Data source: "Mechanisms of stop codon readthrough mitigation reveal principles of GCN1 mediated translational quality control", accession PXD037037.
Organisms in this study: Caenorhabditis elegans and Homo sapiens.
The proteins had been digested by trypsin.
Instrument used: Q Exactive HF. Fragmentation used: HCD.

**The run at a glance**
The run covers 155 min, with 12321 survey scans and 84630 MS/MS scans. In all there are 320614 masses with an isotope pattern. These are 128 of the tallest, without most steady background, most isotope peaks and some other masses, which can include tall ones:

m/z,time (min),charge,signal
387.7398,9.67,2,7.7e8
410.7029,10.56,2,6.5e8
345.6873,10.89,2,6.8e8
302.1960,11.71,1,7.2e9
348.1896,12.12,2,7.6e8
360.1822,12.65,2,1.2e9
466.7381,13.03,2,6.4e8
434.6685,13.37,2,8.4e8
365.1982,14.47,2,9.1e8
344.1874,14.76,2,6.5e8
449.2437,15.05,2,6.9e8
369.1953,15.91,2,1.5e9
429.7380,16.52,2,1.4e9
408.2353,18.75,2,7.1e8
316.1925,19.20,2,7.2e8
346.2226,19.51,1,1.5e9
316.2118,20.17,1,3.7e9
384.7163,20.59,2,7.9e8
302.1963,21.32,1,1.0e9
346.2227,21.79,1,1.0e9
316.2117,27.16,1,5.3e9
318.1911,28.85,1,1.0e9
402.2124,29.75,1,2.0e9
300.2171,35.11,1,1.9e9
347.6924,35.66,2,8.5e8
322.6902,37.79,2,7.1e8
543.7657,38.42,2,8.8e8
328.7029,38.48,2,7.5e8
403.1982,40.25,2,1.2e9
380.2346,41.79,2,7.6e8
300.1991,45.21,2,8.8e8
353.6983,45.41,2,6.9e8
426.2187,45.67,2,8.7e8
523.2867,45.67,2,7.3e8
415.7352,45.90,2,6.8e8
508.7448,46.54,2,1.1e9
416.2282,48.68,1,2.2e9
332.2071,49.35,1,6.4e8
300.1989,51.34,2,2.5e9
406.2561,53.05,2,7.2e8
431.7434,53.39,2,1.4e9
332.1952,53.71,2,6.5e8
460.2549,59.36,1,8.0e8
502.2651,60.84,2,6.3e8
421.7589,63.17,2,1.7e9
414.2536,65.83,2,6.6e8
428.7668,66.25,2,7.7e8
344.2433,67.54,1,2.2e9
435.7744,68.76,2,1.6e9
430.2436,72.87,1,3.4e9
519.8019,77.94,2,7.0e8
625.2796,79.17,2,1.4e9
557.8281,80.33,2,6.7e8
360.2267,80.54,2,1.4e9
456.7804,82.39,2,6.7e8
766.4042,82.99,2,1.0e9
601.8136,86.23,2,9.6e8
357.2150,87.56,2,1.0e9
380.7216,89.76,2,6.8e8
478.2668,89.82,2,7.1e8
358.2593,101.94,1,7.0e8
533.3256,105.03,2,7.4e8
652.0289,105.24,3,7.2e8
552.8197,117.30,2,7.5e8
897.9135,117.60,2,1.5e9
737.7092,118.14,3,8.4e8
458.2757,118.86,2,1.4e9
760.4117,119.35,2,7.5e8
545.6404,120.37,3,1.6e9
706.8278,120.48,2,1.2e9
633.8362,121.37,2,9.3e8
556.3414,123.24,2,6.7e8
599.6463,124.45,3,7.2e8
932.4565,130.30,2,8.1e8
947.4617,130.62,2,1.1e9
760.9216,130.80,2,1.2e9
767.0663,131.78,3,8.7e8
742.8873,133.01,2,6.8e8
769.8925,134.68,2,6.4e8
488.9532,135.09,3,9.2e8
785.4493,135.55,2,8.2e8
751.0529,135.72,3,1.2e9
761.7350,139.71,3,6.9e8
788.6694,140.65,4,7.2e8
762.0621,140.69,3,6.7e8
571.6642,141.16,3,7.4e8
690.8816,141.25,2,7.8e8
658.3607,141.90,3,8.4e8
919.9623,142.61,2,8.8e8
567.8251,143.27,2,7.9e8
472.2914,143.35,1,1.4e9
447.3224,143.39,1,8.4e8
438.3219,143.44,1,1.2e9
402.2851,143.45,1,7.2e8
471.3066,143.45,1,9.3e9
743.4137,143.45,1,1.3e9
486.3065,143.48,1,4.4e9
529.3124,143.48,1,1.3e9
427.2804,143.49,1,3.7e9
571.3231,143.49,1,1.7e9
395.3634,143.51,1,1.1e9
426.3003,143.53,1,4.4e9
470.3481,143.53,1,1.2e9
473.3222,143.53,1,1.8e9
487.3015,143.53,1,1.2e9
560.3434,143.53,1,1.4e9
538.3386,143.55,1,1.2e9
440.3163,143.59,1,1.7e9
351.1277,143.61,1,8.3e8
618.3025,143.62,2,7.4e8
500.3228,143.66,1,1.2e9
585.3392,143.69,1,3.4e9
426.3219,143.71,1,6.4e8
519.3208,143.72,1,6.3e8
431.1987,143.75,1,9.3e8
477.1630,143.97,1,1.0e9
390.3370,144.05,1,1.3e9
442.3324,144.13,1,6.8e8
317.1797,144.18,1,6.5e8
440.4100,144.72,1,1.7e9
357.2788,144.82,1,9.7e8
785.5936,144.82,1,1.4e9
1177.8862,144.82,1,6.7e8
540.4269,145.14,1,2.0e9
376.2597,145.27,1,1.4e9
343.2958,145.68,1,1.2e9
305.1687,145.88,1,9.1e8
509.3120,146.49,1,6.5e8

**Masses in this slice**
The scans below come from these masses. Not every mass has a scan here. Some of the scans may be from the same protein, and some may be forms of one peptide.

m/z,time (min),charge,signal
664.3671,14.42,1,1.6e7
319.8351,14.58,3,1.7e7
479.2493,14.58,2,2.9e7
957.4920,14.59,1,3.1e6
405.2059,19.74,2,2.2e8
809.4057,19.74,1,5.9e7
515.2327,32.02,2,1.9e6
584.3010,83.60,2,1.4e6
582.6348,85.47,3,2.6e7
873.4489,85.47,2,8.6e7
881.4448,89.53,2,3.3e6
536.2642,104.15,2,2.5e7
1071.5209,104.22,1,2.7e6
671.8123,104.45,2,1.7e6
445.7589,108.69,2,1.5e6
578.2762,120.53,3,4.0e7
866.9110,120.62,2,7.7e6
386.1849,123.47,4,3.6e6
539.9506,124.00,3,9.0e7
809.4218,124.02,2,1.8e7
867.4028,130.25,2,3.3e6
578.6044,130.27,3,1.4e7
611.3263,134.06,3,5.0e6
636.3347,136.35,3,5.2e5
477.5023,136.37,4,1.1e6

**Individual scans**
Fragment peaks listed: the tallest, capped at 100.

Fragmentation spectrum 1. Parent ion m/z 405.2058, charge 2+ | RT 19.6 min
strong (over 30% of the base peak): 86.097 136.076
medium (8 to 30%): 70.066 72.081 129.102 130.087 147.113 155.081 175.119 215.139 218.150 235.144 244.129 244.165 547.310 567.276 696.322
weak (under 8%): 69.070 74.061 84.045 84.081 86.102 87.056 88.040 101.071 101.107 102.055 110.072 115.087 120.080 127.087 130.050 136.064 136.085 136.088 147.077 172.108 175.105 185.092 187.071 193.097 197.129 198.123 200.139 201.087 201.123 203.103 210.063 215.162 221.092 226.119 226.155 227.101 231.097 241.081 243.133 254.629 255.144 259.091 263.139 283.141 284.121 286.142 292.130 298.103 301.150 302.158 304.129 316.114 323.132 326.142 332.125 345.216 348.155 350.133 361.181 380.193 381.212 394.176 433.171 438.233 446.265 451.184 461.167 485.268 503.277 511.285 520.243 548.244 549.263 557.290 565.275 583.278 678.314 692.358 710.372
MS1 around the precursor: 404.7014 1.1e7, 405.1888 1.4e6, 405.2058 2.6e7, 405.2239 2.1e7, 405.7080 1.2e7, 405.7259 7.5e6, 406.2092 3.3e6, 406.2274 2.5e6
Fragment annotation:
147.113: y1+ +K
218.150: y2+ +A
381.212: y3+ +Y
438.233: y4+ +G
567.276: y5+ +E
696.322: y6+ +E
243.133: b2+ +IE
129.102: y1-H2O+
130.087: y1-NH3+
200.139: y2-H2O+
201.123: y2-NH3+
549.263: y5-H2O+
678.314: y6-H2O+
215.139: a2+
187.071: internal-EG
193.097: internal-GY-CO
221.092: internal-GY
231.097: internal-EE-CO
241.081: internal-EE-H2O
259.091: internal-EE
292.130: internal-GYA
298.103: internal-EEG-H2O
316.114: internal-EEG
332.125: internal-EGY-H2O
350.133: internal-EGY
84.045: immonium E-H2O
84.081: immonium K-NH3
86.097: immonium L/I
101.107: immonium K
102.055: immonium E
136.076: immonium Y
Top hit: IEEGYAK 0.95
From: Probable arginine kinase F46H5.3 (F46H5.3, Q10454)

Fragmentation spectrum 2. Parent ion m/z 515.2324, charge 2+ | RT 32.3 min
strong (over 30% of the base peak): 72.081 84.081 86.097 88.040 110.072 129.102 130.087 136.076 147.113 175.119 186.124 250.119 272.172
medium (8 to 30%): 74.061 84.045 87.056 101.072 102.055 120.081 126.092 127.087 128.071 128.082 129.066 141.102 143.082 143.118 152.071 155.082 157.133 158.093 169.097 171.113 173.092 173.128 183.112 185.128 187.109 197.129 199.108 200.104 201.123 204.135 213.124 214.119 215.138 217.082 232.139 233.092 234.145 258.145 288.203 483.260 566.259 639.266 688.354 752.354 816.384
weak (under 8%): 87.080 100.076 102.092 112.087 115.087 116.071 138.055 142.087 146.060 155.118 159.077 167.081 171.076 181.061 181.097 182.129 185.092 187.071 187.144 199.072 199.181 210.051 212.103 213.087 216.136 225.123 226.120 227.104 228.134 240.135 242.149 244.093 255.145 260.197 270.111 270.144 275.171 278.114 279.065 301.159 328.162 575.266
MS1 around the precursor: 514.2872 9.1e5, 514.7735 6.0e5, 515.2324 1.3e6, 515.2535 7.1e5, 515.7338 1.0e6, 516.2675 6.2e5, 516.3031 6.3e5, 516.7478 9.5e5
Fragment annotation:
147.113: y1+ +K
234.145: y2+ +S
639.266: y5+ +EM(ox)E
752.354: y6+ +L
278.114: b2+ +NY
129.102: y1-H2O+
130.087: y1-NH3+
216.136: y2-H2O+
575.266: y5-CH4SO+
688.354: y6-CH4SO+
87.056: a1+
250.119: a2+
84.045: immonium E-H2O
84.081: immonium K-NH3
86.097: immonium L/I
102.055: immonium E
136.076: immonium Y
Top hit: NYLEM(ox)ESK 0.45; else something else 0.55
From: Probable arginine kinase F46H5.3 (F46H5.3, Q10454), if the peptide is right

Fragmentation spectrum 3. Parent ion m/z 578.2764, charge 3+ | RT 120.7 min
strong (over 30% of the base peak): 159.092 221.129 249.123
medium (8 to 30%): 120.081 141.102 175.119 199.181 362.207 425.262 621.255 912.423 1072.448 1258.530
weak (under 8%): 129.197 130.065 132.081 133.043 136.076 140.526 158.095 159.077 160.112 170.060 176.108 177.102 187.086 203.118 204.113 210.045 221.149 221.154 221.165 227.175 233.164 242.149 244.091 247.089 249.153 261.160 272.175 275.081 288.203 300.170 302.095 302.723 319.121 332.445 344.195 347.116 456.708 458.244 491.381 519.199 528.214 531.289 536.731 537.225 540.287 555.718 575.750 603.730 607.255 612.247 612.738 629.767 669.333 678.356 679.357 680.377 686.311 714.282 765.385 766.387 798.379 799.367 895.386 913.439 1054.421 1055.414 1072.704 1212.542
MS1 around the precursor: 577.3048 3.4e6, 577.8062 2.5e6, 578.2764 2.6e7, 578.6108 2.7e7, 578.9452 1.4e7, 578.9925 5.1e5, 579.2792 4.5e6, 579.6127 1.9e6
Fragment annotation:
175.119: y1+ +R
288.203: y2+ +L
425.262: y3+ +H
540.287: y4+ +D
669.333: y5+ +E
798.379: y6+ +E
912.423: y7+ +N
456.708: y7++
1072.448: y8+ +C(cam)
536.731: y8++
1258.530: y9+ +W
629.767: y9++
686.311: y10++ +I
249.123: b2+ +TF
362.207: b3+ +L
158.095: y1-NH3+
895.386: y7-NH3+
1055.414: y8-NH3+
528.214: y8-NH3++
621.255: y9-NH3++
344.195: b3-H2O+
221.129: a2+
199.181: internal-LI-CO
227.175: internal-LI
233.164: internal-FL-CO
244.091: internal-NE
261.160: internal-FL
272.175: internal-IW-CO
275.081: internal-C(cam)N
300.170: internal-IW
319.121: internal-WC(cam)-CO
347.116: internal-WC(cam)
120.081: immonium F
133.043: immonium C(cam)
159.092: immonium W
Top hit: TFLIWC(cam)NEEDHLR 0.99
From: Probable arginine kinase F46H5.3 (F46H5.3, Q10454)

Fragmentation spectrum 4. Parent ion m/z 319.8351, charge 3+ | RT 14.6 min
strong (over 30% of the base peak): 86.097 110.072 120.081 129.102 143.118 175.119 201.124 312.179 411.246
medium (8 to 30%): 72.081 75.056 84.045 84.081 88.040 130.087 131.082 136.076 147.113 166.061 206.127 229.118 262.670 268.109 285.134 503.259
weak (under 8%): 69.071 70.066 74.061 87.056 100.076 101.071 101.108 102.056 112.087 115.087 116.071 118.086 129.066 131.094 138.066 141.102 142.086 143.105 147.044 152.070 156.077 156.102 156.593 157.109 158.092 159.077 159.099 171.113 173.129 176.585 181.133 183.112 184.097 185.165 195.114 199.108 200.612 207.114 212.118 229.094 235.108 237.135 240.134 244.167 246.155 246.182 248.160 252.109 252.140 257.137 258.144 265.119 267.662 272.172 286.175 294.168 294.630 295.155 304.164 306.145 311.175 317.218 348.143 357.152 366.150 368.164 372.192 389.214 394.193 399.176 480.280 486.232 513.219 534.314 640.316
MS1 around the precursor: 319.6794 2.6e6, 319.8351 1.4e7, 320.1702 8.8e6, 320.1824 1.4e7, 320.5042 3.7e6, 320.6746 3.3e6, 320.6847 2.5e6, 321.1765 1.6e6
Fragment annotation:
147.113: y1+ +K
74.061: y1++
389.214: y3+ +NQ
195.114: y3++
503.259: y4+ +N
640.316: y5+ +H
394.193: y6++ +F
171.113: b2+ +GI
129.102: y1-H2O+
130.087: y1-NH3+
258.144: y2-NH3+
372.192: y3-NH3+
486.232: y4-NH3+
143.118: a2+
357.152: internal-NNQ
366.150: internal-HNN
399.176: internal-FHN
513.219: internal-FHNN
84.045: immonium Q-NH3
84.081: immonium K-NH3
86.097: immonium L/I
87.056: immonium N
101.071: immonium Q
101.108: immonium K
110.072: immonium H
120.081: immonium F
Top hit: GIFHNNQK 0.95
From: Probable arginine kinase F46H5.3 (F46H5.3, Q10454)

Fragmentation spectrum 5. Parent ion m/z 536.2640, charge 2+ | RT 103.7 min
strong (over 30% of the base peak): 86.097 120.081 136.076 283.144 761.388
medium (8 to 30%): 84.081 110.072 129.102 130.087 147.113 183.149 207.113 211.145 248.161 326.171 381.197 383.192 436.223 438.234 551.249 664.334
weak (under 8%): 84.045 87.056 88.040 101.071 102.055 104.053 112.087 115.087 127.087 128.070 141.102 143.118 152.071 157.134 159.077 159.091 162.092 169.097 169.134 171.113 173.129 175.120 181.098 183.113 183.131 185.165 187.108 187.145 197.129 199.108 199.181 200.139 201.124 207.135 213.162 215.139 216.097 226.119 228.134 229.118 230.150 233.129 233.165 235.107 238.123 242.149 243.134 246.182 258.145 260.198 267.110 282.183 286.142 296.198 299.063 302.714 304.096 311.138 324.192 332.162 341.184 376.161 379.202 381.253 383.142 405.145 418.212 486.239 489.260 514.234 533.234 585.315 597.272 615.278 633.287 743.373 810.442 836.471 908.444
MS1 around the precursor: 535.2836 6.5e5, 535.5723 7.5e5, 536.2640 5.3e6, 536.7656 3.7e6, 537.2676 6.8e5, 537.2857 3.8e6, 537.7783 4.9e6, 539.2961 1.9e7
Fragment annotation:
147.113: y1+ +K
248.161: y2+ +T
379.202: y3+ +M
436.223: y4+ +G
551.249: y5+ +D
664.334: y6+ +L
761.388: y7+ +P
381.197: y7++
311.138: b2+ +YF
129.102: y1-H2O+
130.087: y1-NH3+
230.150: y2-H2O+
418.212: y4-H2O+
533.234: y5-H2O+
743.373: y7-H2O+
283.144: a2+
183.149: internal-PL-CO
201.124: internal-LD-CO
211.145: internal-PL
229.118: internal-LD
286.142: internal-LDG
304.096: internal-DGM
326.171: internal-PLD
383.192: internal-PLDG
405.145: internal-DGMT
514.234: internal-PLDGM
615.278: internal-PLDGMT
84.081: immonium K-NH3
86.097: immonium L/I
88.040: immonium D
104.053: immonium M
120.081: immonium F
136.076: immonium Y
Top hit: YFPLDGMTK 0.99
From: Probable arginine kinase F46H5.3 (F46H5.3, Q10454)

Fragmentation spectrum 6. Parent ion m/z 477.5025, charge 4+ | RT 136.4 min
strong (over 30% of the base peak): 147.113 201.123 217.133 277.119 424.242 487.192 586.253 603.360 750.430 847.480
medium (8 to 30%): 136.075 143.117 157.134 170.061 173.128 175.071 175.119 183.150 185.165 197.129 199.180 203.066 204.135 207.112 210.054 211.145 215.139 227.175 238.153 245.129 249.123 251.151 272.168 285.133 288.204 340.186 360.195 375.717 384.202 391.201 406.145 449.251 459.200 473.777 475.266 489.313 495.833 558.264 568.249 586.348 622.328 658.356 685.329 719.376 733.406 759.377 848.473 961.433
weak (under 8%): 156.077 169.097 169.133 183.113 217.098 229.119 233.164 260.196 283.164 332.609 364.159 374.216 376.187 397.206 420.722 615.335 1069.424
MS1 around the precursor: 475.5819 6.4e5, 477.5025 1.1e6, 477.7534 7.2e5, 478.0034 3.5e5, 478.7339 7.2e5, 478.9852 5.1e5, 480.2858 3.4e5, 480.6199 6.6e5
Fragment annotation:
147.113: y1+ +K
489.313: y4+ +SVR
603.360: y5+ +N
750.430: y6+ +F
375.717: y6++
847.480: y7+ +P
424.242: y7++
283.164: y7+++
473.777: y8++ +V
203.066: b2+ +DS
487.192: b4+ +FH
685.329: b6+ +VV
961.433: b8+ +FE
733.406: y6-NH3+
568.249: b5-H2O+
175.071: a2+
459.200: a4+
376.187: internal-VFE
384.202: internal-FHV
Top hit: DSFHVVFEVPFNSVRK 0.99
From: Cation-transporting P-type ATPase N-terminal domain-containing protein (catp-3, O16331)

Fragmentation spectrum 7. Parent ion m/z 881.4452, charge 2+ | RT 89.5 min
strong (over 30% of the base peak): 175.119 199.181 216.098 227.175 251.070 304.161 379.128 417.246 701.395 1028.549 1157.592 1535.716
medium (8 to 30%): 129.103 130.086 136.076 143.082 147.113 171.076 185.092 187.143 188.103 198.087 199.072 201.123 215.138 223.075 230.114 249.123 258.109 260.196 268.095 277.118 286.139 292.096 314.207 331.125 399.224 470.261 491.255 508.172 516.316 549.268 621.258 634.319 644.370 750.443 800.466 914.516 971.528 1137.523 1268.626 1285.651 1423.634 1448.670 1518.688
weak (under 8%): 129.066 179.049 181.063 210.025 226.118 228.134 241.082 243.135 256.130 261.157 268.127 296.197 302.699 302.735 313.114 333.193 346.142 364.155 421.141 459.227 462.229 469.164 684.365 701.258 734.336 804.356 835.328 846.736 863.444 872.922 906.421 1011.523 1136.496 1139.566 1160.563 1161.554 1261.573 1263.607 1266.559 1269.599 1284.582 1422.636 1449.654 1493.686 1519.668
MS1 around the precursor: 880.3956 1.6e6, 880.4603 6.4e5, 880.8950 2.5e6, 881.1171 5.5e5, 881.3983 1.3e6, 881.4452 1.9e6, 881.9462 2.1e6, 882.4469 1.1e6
Fragment annotation:
175.119: y1+ +R
304.161: y2+ +E
417.246: y3+ +L
516.316: y4+ +V
644.370: y5+ +Q
701.395: y6+ +G
800.466: y7+ +V
914.516: y8+ +N
971.528: y9+ +G
1028.549: y10+ +G
1157.592: y11+ +E
1285.651: y12+ +Q
1448.670: y13+ +M(diox)
1535.716: y14+ +S
227.175: b2+ +II
314.207: b3+ +S
734.336: b6+ +M(diox)QE
684.365: y6-NH3+
1011.523: y10-NH3+
1268.626: y12-NH3+
634.319: y12-H2O++
1518.688: y14-NH3+
296.197: b3-H2O+
459.227: b4-H2O+
199.181: a2+
872.922: p-NH3++
201.123: internal-IS
215.138: internal-LE-CO
223.075: internal-SM(diox)-CO
228.134: internal-QV
230.114: internal-QE-CO
243.135: internal-LE
251.070: internal-SM(diox)
258.109: internal-QE
292.096: internal-M(diox)Q
346.142: internal-ISM(diox)-H2O
364.155: internal-ISM(diox)
379.128: internal-SM(diox)Q
421.141: internal-M(diox)QE
470.261: internal-QVLE
508.172: internal-SM(diox)QE
Top hit: IISM(diox)QEGGNVGQVLER 0.90
From: Probable arginine kinase F46H5.3 (F46H5.3, Q10454)

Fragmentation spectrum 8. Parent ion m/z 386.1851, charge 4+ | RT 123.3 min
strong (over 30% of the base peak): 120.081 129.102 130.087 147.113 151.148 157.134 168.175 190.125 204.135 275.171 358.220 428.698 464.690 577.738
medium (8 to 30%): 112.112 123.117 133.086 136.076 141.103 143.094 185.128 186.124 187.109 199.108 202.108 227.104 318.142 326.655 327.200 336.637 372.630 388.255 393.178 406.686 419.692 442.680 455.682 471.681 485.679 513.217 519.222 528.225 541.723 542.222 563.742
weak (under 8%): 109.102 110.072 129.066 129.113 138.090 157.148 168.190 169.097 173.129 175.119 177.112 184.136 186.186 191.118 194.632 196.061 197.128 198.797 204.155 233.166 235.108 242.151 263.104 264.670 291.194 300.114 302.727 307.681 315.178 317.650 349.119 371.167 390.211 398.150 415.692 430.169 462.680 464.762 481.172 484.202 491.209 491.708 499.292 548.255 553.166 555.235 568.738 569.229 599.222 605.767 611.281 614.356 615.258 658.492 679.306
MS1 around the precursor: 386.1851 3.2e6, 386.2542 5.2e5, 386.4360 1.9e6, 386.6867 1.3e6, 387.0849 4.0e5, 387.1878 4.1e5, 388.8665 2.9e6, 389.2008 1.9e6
Fragment annotation:
147.113: y1+ +K
204.135: y2+ +G
275.171: y3+ +A
138.090: y3++
388.255: y4+ +L
194.632: y4++
614.356: y6+ +PE
307.681: y6++
605.767: y11++
679.306: y12++ +F
185.128: b2+ +AI
599.222: b5+ +FD(ca)N
129.102: y1-H2O+
130.087: y1-NH3+
186.124: y2-H2O+
187.109: y2-NH3+
499.292: y5-H2O+
157.134: a2+
242.151: internal-LAG
120.081: immonium F
Top hit: AIFDNITDPELAGK plus a calcium ion in place of two protons (+37.947 Da), site not determined 0.90
From: Probable arginine kinase F46H5.3 (F46H5.3, Q10454)

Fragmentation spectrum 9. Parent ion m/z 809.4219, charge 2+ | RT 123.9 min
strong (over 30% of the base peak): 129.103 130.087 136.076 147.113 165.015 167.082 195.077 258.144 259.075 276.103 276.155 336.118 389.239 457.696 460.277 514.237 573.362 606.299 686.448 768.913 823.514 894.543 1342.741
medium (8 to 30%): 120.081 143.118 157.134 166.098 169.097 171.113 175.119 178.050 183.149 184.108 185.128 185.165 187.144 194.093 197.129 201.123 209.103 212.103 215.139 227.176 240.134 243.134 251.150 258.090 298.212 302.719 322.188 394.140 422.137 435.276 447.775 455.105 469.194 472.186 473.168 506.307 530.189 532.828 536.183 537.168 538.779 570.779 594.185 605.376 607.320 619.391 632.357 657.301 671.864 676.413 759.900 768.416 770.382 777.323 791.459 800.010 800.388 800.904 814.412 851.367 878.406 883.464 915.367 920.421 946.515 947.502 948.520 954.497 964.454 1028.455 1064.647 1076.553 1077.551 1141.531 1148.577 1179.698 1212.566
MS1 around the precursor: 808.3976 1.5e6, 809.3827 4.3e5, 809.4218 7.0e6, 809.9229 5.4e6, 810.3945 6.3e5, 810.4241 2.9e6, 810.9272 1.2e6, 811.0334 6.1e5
Fragment annotation:
147.113: y1+ +K
276.155: y2+ +E
389.239: y3+ +L
460.277: y4+ +A
573.362: y5+ +I
686.448: y6+ +L
823.514: y7+ +H
894.543: y8+ +A
447.775: y8++
1064.647: y10+ +GI
532.828: y10++
1342.741: y12+ +YD
276.103: b2+ +QM(ox)
129.103: y1-H2O+
130.087: y1-NH3+
258.144: y2-H2O+
212.103: b2-CH4SO+
258.090: b2-H2O+
259.075: b2-NH3+
422.137: b3-NH3+
536.183: b4-H2O+
537.168: b4-NH3+
594.185: b5-NH3+
777.323: b7-H2O+
915.367: b8-NH3+
457.696: b8-H2O++
1028.455: b9-NH3+
514.237: b9-H2O++
1141.531: b10-NH3+
570.779: b10-H2O++
1212.566: b11-NH3+
606.299: b11-H2O++
800.904: p-NH3++
143.118: internal-GI-CO
157.134: internal-IA-CO
171.113: internal-GI
185.128: internal-IA
209.103: internal-AH
215.139: internal-LE-CO
227.176: internal-LI
243.134: internal-LE
251.150: internal-HL
298.212: internal-LIA
322.188: internal-IAH
336.118: internal-YDG
136.076: immonium Y
Top hit: QM(ox)YDGIAHLIALEK 0.99
From: Probable arginine kinase F46H5.3 (F46H5.3, Q10454)

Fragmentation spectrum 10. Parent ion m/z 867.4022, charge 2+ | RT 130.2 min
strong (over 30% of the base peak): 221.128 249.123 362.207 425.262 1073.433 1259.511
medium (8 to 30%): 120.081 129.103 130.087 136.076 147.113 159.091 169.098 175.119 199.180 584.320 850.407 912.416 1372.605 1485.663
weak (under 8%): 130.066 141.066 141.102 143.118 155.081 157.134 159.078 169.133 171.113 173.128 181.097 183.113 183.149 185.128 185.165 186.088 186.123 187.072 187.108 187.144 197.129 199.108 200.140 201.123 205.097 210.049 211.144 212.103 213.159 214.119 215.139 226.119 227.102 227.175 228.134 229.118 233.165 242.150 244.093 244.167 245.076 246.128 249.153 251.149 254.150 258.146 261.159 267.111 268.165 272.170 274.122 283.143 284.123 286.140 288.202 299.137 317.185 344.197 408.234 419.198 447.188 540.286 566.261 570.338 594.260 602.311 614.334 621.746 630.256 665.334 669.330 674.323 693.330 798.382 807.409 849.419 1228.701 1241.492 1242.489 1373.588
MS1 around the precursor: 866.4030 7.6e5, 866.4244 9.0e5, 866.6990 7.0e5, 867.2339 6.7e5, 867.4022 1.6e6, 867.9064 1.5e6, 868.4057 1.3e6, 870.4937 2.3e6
Compared with scan 3, the neutral mass is about 0.98 Da heavier. The peaks in common include that scan's b2+, b3+, y1+, y2+, y3+, y4+, y5+ and y6+. Moved by the same mass, divided by the ion's charge: that scan's y8+ to 1073.433, y9+ to 1259.511, y9++ to 630.256.
Fragment annotation:
175.119: y1+ +R
288.202: y2+ +L
425.262: y3+ +H
540.286: y4+ +D
669.330: y5+ +E
798.382: y6+ +E
1073.433: y8+ +C(cam)N(deam)
1259.511: y9+ +W
630.256: y9++
1372.605: y10+ +I
1485.663: y11+ +L
249.123: b2+ +TF
362.207: b3+ +L
408.234: y3-NH3+
1241.492: y9-H2O+
1242.489: y9-NH3+
621.746: y9-NH3++
344.197: b3-H2O+
221.128: a2+
199.180: internal-LI-CO
227.175: internal-LI
233.165: internal-FL-CO
245.076: internal-N(deam)E
251.149: internal-HL
261.159: internal-FL
120.081: immonium F
159.091: immonium W
Top hit: TFLIWC(cam)N(deam)EEDHLR 0.98
From: Probable arginine kinase F46H5.3 (F46H5.3, Q10454)

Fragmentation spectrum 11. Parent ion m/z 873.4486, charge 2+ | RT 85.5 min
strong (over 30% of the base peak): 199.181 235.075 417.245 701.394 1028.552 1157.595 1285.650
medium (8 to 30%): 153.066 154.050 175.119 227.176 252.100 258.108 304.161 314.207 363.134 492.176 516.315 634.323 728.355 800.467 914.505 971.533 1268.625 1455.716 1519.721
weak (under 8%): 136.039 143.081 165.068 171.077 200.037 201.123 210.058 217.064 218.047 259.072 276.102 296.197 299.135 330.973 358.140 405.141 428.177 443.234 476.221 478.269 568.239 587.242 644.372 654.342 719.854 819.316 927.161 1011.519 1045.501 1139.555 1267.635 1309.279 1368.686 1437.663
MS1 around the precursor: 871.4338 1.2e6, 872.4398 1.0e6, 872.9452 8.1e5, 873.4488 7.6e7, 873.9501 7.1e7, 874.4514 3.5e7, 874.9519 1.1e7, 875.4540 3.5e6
Against scan 7, the neutral mass is about 15.99 Da lighter. The peaks in common include that scan's y5+, y6+, y7+, y8+, y9+, y10+, y11+ and y12+. Shifted by that mass: scan 7's y14+ to 1519.721.
Fragment annotation:
175.119: y1+ +R
304.161: y2+ +E
417.245: y3+ +L
516.315: y4+ +V
644.372: y5+ +Q
701.394: y6+ +G
800.467: y7+ +V
914.505: y8+ +N
971.533: y9+ +G
1028.552: y10+ +G
1157.595: y11+ +E
1285.650: y12+ +Q
1519.721: y14+ +SM(ox)
227.176: b2+ +II
314.207: b3+ +S
1045.501: b10+
1011.519: y10-NH3+
1267.635: y12-H2O+
1268.625: y12-NH3+
634.323: y12-H2O++
1368.686: y13-CH4SO+
1455.716: y14-CH4SO+
296.197: b3-H2O+
443.234: b4-H2O+
654.342: b6-CH4SO+
199.181: a2+
201.123: internal-IS
217.064: internal-SM(ox)-H2O
235.075: internal-SM(ox)
258.108: internal-QE
276.102: internal-M(ox)Q
363.134: internal-SM(ox)Q
405.141: internal-M(ox)QE
476.221: internal-ISM(ox)Q
492.176: internal-SM(ox)QE
Top hit: IISM(ox)QEGGNVGQVLER 0.99
From: Probable arginine kinase F46H5.3 (F46H5.3, Q10454)

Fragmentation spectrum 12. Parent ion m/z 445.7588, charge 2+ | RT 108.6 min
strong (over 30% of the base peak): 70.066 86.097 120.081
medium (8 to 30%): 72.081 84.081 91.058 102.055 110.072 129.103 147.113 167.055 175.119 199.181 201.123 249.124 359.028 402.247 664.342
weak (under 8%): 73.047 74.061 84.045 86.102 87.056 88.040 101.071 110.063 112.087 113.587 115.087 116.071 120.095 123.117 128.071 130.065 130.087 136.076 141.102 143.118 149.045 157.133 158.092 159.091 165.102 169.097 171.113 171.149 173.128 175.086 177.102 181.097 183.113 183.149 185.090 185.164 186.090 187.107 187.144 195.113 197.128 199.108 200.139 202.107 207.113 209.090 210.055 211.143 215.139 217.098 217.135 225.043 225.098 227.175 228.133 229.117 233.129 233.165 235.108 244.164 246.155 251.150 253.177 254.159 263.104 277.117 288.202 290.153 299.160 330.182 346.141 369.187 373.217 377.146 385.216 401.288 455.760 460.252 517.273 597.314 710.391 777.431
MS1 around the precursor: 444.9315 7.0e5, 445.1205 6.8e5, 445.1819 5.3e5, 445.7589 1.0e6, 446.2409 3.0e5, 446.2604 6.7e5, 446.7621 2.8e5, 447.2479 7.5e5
Fragment annotation:
175.119: y1+ +R
288.202: y2+ +L
402.247: y3+ +N
517.273: y4+ +D
664.342: y5+ +F
777.431: y6+ +L
227.175: b2+ +LL
158.092: y1-NH3+
385.216: y3-NH3+
199.181: a2+
200.139: internal-NL-CO
228.133: internal-NL
235.108: internal-FD-CO
263.104: internal-FD
377.146: internal-FDN
86.097: immonium L/I
87.056: immonium N
88.040: immonium D
112.087: immonium R-NH3
120.081: immonium F
Top hit: LLFDNLR 0.99
From: Cation-transporting P-type ATPase N-terminal domain-containing protein (catp-3, O16331)

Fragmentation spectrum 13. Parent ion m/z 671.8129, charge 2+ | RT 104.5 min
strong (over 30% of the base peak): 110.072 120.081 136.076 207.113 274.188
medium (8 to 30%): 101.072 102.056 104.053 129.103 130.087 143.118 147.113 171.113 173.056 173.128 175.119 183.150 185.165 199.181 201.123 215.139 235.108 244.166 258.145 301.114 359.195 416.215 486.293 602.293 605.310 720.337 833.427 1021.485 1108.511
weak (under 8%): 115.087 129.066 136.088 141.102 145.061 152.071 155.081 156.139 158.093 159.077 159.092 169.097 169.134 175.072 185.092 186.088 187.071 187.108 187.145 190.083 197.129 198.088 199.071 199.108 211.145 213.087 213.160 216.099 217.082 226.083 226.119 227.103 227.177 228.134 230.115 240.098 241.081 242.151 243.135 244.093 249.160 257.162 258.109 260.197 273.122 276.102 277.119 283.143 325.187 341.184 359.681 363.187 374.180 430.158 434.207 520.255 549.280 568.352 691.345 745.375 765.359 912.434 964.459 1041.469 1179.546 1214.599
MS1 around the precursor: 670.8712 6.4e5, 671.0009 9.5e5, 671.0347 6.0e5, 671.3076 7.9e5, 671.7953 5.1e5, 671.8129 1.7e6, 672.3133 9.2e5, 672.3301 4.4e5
Fragment annotation:
175.119: y1+ +R
274.188: y2+ +V
605.310: y5+ +AME
720.337: y6+ +D
833.427: y7+ +L
964.459: y8+ +M
1021.485: y9+ +G
1108.511: y10+ +S
1179.546: y11+ +A
235.108: b2+ +YA
158.093: y1-NH3+
257.162: y2-NH3+
207.113: a2+
198.088: internal-ASG-H2O
216.099: internal-ASG
276.102: internal-SGM
102.056: immonium E
104.053: immonium M
136.076: immonium Y
Top hit: YASGMLDAMEVR 0.99
From: Cation-transporting P-type ATPase N-terminal domain-containing protein (catp-3, O16331)

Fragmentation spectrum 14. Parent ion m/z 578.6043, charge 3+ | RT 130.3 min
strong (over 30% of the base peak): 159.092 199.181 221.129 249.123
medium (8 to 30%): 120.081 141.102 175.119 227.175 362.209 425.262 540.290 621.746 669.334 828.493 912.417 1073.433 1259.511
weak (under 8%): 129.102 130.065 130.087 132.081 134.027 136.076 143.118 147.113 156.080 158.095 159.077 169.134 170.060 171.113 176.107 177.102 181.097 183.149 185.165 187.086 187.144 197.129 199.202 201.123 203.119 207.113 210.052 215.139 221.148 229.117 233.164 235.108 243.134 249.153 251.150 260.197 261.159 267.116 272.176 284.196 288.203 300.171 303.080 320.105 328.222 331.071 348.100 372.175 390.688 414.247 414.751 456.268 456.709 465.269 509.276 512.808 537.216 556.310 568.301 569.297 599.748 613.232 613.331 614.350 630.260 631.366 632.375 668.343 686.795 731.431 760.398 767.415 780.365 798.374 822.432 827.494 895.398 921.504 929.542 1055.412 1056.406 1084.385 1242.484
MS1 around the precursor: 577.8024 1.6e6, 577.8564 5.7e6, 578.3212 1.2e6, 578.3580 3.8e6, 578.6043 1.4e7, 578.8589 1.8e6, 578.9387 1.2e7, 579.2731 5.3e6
Same neutral mass as scan 10, in a different charge state and at about the same time. The peaks in common include that scan's y2+, y3+, y4+, y5+, y6+, y8+, y9+ and y9++.
Fragment annotation:
175.119: y1+ +R
288.203: y2+ +L
425.262: y3+ +H
540.290: y4+ +D
669.334: y5+ +E
798.374: y6+ +E
1073.433: y8+ +C(cam)N(deam)
537.216: y8++
1259.511: y9+ +W
630.260: y9++
686.795: y10++ +I
249.123: b2+ +TF
362.209: b3+ +L
780.365: y6-H2O+
390.688: y6-H2O++
895.398: y7-H2O+
1055.412: y8-H2O+
1056.406: y8-NH3+
1242.484: y9-NH3+
621.746: y9-NH3++
221.129: a2+
199.181: internal-LI-CO
227.175: internal-LI
233.164: internal-FL-CO
251.150: internal-HL
261.159: internal-FL
272.176: internal-IW-CO
300.171: internal-IW
120.081: immonium F
159.092: immonium W
Top hit: TFLIWC(cam)N(deam)EEDHLR 0.99
From: Probable arginine kinase F46H5.3 (F46H5.3, Q10454)

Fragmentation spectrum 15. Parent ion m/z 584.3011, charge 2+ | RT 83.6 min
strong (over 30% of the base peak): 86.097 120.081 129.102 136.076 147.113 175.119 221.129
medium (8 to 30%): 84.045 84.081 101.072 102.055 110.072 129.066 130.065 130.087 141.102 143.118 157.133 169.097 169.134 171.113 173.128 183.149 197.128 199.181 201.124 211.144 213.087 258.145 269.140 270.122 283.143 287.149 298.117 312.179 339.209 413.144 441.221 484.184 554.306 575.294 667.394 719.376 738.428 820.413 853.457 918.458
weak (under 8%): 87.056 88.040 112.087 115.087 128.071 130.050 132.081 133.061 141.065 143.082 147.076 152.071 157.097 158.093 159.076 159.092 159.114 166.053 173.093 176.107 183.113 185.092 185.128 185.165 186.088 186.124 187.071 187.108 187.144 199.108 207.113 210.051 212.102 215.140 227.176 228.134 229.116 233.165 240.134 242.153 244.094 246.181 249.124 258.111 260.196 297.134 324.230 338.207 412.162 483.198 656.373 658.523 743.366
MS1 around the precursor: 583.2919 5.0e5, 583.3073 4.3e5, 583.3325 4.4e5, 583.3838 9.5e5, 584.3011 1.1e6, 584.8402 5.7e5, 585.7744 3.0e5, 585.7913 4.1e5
Fragment annotation:
175.119: y1+ +R
312.179: y2+ +H
441.221: y3+ +E
554.306: y4+ +L
667.394: y5+ +L
738.428: y6+ +A
853.457: y7+ +D
158.093: y1-NH3+
269.140: y4-NH3++
297.134: b2-H2O+
298.117: b2-NH3+
412.162: b3-H2O+
413.144: b3-NH3+
483.198: b4-H2O+
484.184: b4-NH3+
101.072: a1+
287.149: a2+
575.294: p-H2O++
84.045: immonium E-H2O
86.097: immonium L/I
88.040: immonium D
102.055: immonium E
110.072: immonium H
112.087: immonium R-NH3
159.092: immonium W
Top hit: QWDALLEHR 0.99
From: Cation-transporting P-type ATPase N-terminal domain-containing protein (catp-3, O16331)

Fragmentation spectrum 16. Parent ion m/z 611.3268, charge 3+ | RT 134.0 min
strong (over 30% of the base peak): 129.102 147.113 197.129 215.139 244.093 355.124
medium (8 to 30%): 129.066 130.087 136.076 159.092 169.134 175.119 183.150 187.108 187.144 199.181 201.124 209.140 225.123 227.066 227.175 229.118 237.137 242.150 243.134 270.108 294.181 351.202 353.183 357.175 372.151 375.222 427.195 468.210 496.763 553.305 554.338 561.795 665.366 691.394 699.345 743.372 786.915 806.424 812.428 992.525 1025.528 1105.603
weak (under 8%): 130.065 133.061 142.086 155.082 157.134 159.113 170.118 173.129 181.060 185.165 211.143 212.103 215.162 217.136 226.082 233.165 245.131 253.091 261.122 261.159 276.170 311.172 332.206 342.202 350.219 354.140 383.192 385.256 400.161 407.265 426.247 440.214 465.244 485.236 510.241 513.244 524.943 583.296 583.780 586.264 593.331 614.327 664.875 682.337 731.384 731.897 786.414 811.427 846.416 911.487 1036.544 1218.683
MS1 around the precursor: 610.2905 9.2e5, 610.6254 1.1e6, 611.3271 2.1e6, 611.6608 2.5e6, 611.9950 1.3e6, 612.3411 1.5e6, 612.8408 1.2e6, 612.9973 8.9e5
Fragment annotation:
147.113: y1+ +K
294.181: y2+ +F
407.265: y3+ +L
554.338: y4+ +F
691.394: y5+ +H
806.424: y6+ +D
992.525: y7+ +K(cm)
496.763: y7++
1105.603: y8+ +I
553.305: y8++
1218.683: y9+ +L
731.384: y11++ +DQ
243.134: b2+ +EI
129.102: y1-H2O+
130.087: y1-NH3+
276.170: y2-H2O+
664.875: y10-H2O++
665.366: y10-NH3++
786.414: y12-H2O++
786.915: y12-NH3++
225.123: b2-H2O+
353.183: b3-H2O+
468.210: b4-H2O+
215.139: a2+
357.175: internal-IQD
372.151: internal-QDQ
400.161: internal-DHF
485.236: internal-IQDQ
513.244: internal-DHFL
586.264: internal-K(cm)DHF
Top hit: EIQDQLIK(cm)DHFLFK 0.75; else something else 0.25
From: Probable arginine kinase F46H5.3 (F46H5.3, Q10454), if the peptide is right

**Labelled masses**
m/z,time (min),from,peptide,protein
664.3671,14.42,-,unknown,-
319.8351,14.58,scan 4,GIFHNNQK,F46H5.3
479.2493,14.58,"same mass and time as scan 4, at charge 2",GIFHNNQK,F46H5.3
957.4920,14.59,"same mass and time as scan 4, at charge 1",GIFHNNQK,F46H5.3
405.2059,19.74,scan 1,IEEGYAK,F46H5.3
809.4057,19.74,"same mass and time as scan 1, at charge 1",IEEGYAK,F46H5.3
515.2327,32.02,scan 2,NYLEM(ox)ESK (only a guess),"F46H5.3, if the peptide is right"
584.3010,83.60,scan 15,QWDALLEHR,catp-3
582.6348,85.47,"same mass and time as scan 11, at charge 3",IISM(ox)QEGGNVGQVLER,F46H5.3
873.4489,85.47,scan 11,IISM(ox)QEGGNVGQVLER,F46H5.3
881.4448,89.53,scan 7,IISM(diox)QEGGNVGQVLER,F46H5.3
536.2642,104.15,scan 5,YFPLDGMTK,F46H5.3
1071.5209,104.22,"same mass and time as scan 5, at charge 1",YFPLDGMTK,F46H5.3
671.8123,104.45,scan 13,YASGMLDAMEVR,catp-3
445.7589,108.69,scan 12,LLFDNLR,catp-3
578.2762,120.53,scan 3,TFLIWC(cam)NEEDHLR,F46H5.3
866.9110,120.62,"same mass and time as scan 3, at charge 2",TFLIWC(cam)NEEDHLR,F46H5.3
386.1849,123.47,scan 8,AIFDNITDPELAGK with a calcium ion in place of two protons (+37.947 Da); the site is not settled,F46H5.3
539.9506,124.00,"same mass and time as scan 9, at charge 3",QM(ox)YDGIAHLIALEK,F46H5.3
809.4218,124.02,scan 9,QM(ox)YDGIAHLIALEK,F46H5.3
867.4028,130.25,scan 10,TFLIWC(cam)N(deam)EEDHLR,F46H5.3
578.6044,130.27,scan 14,TFLIWC(cam)N(deam)EEDHLR,F46H5.3
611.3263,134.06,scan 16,EIQDQLIK(cm)DHFLFK (uncertain),"F46H5.3, if the peptide is right"
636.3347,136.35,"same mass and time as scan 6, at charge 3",DSFHVVFEVPFNSVRK,catp-3
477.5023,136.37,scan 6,DSFHVVFEVPFNSVRK,catp-3

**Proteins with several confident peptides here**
- Scans 1, 3, 4, 5, 7, 8, 9, 10, 11 and 14: 7 peptides of Probable arginine kinase F46H5.3 (F46H5.3, Q10454). These scans cover residues 48-54, 194-216, 250-286 and 381-394 of its 396 residues. Scans 2 and 16 may belong here too.
- Scans 6, 12, 13 and 15: 4 peptides of Cation-transporting P-type ATPase N-terminal domain-containing protein (catp-3, O16331). These scans cover residues 490-517, 710-718 and 799-805 of its 1054 residues.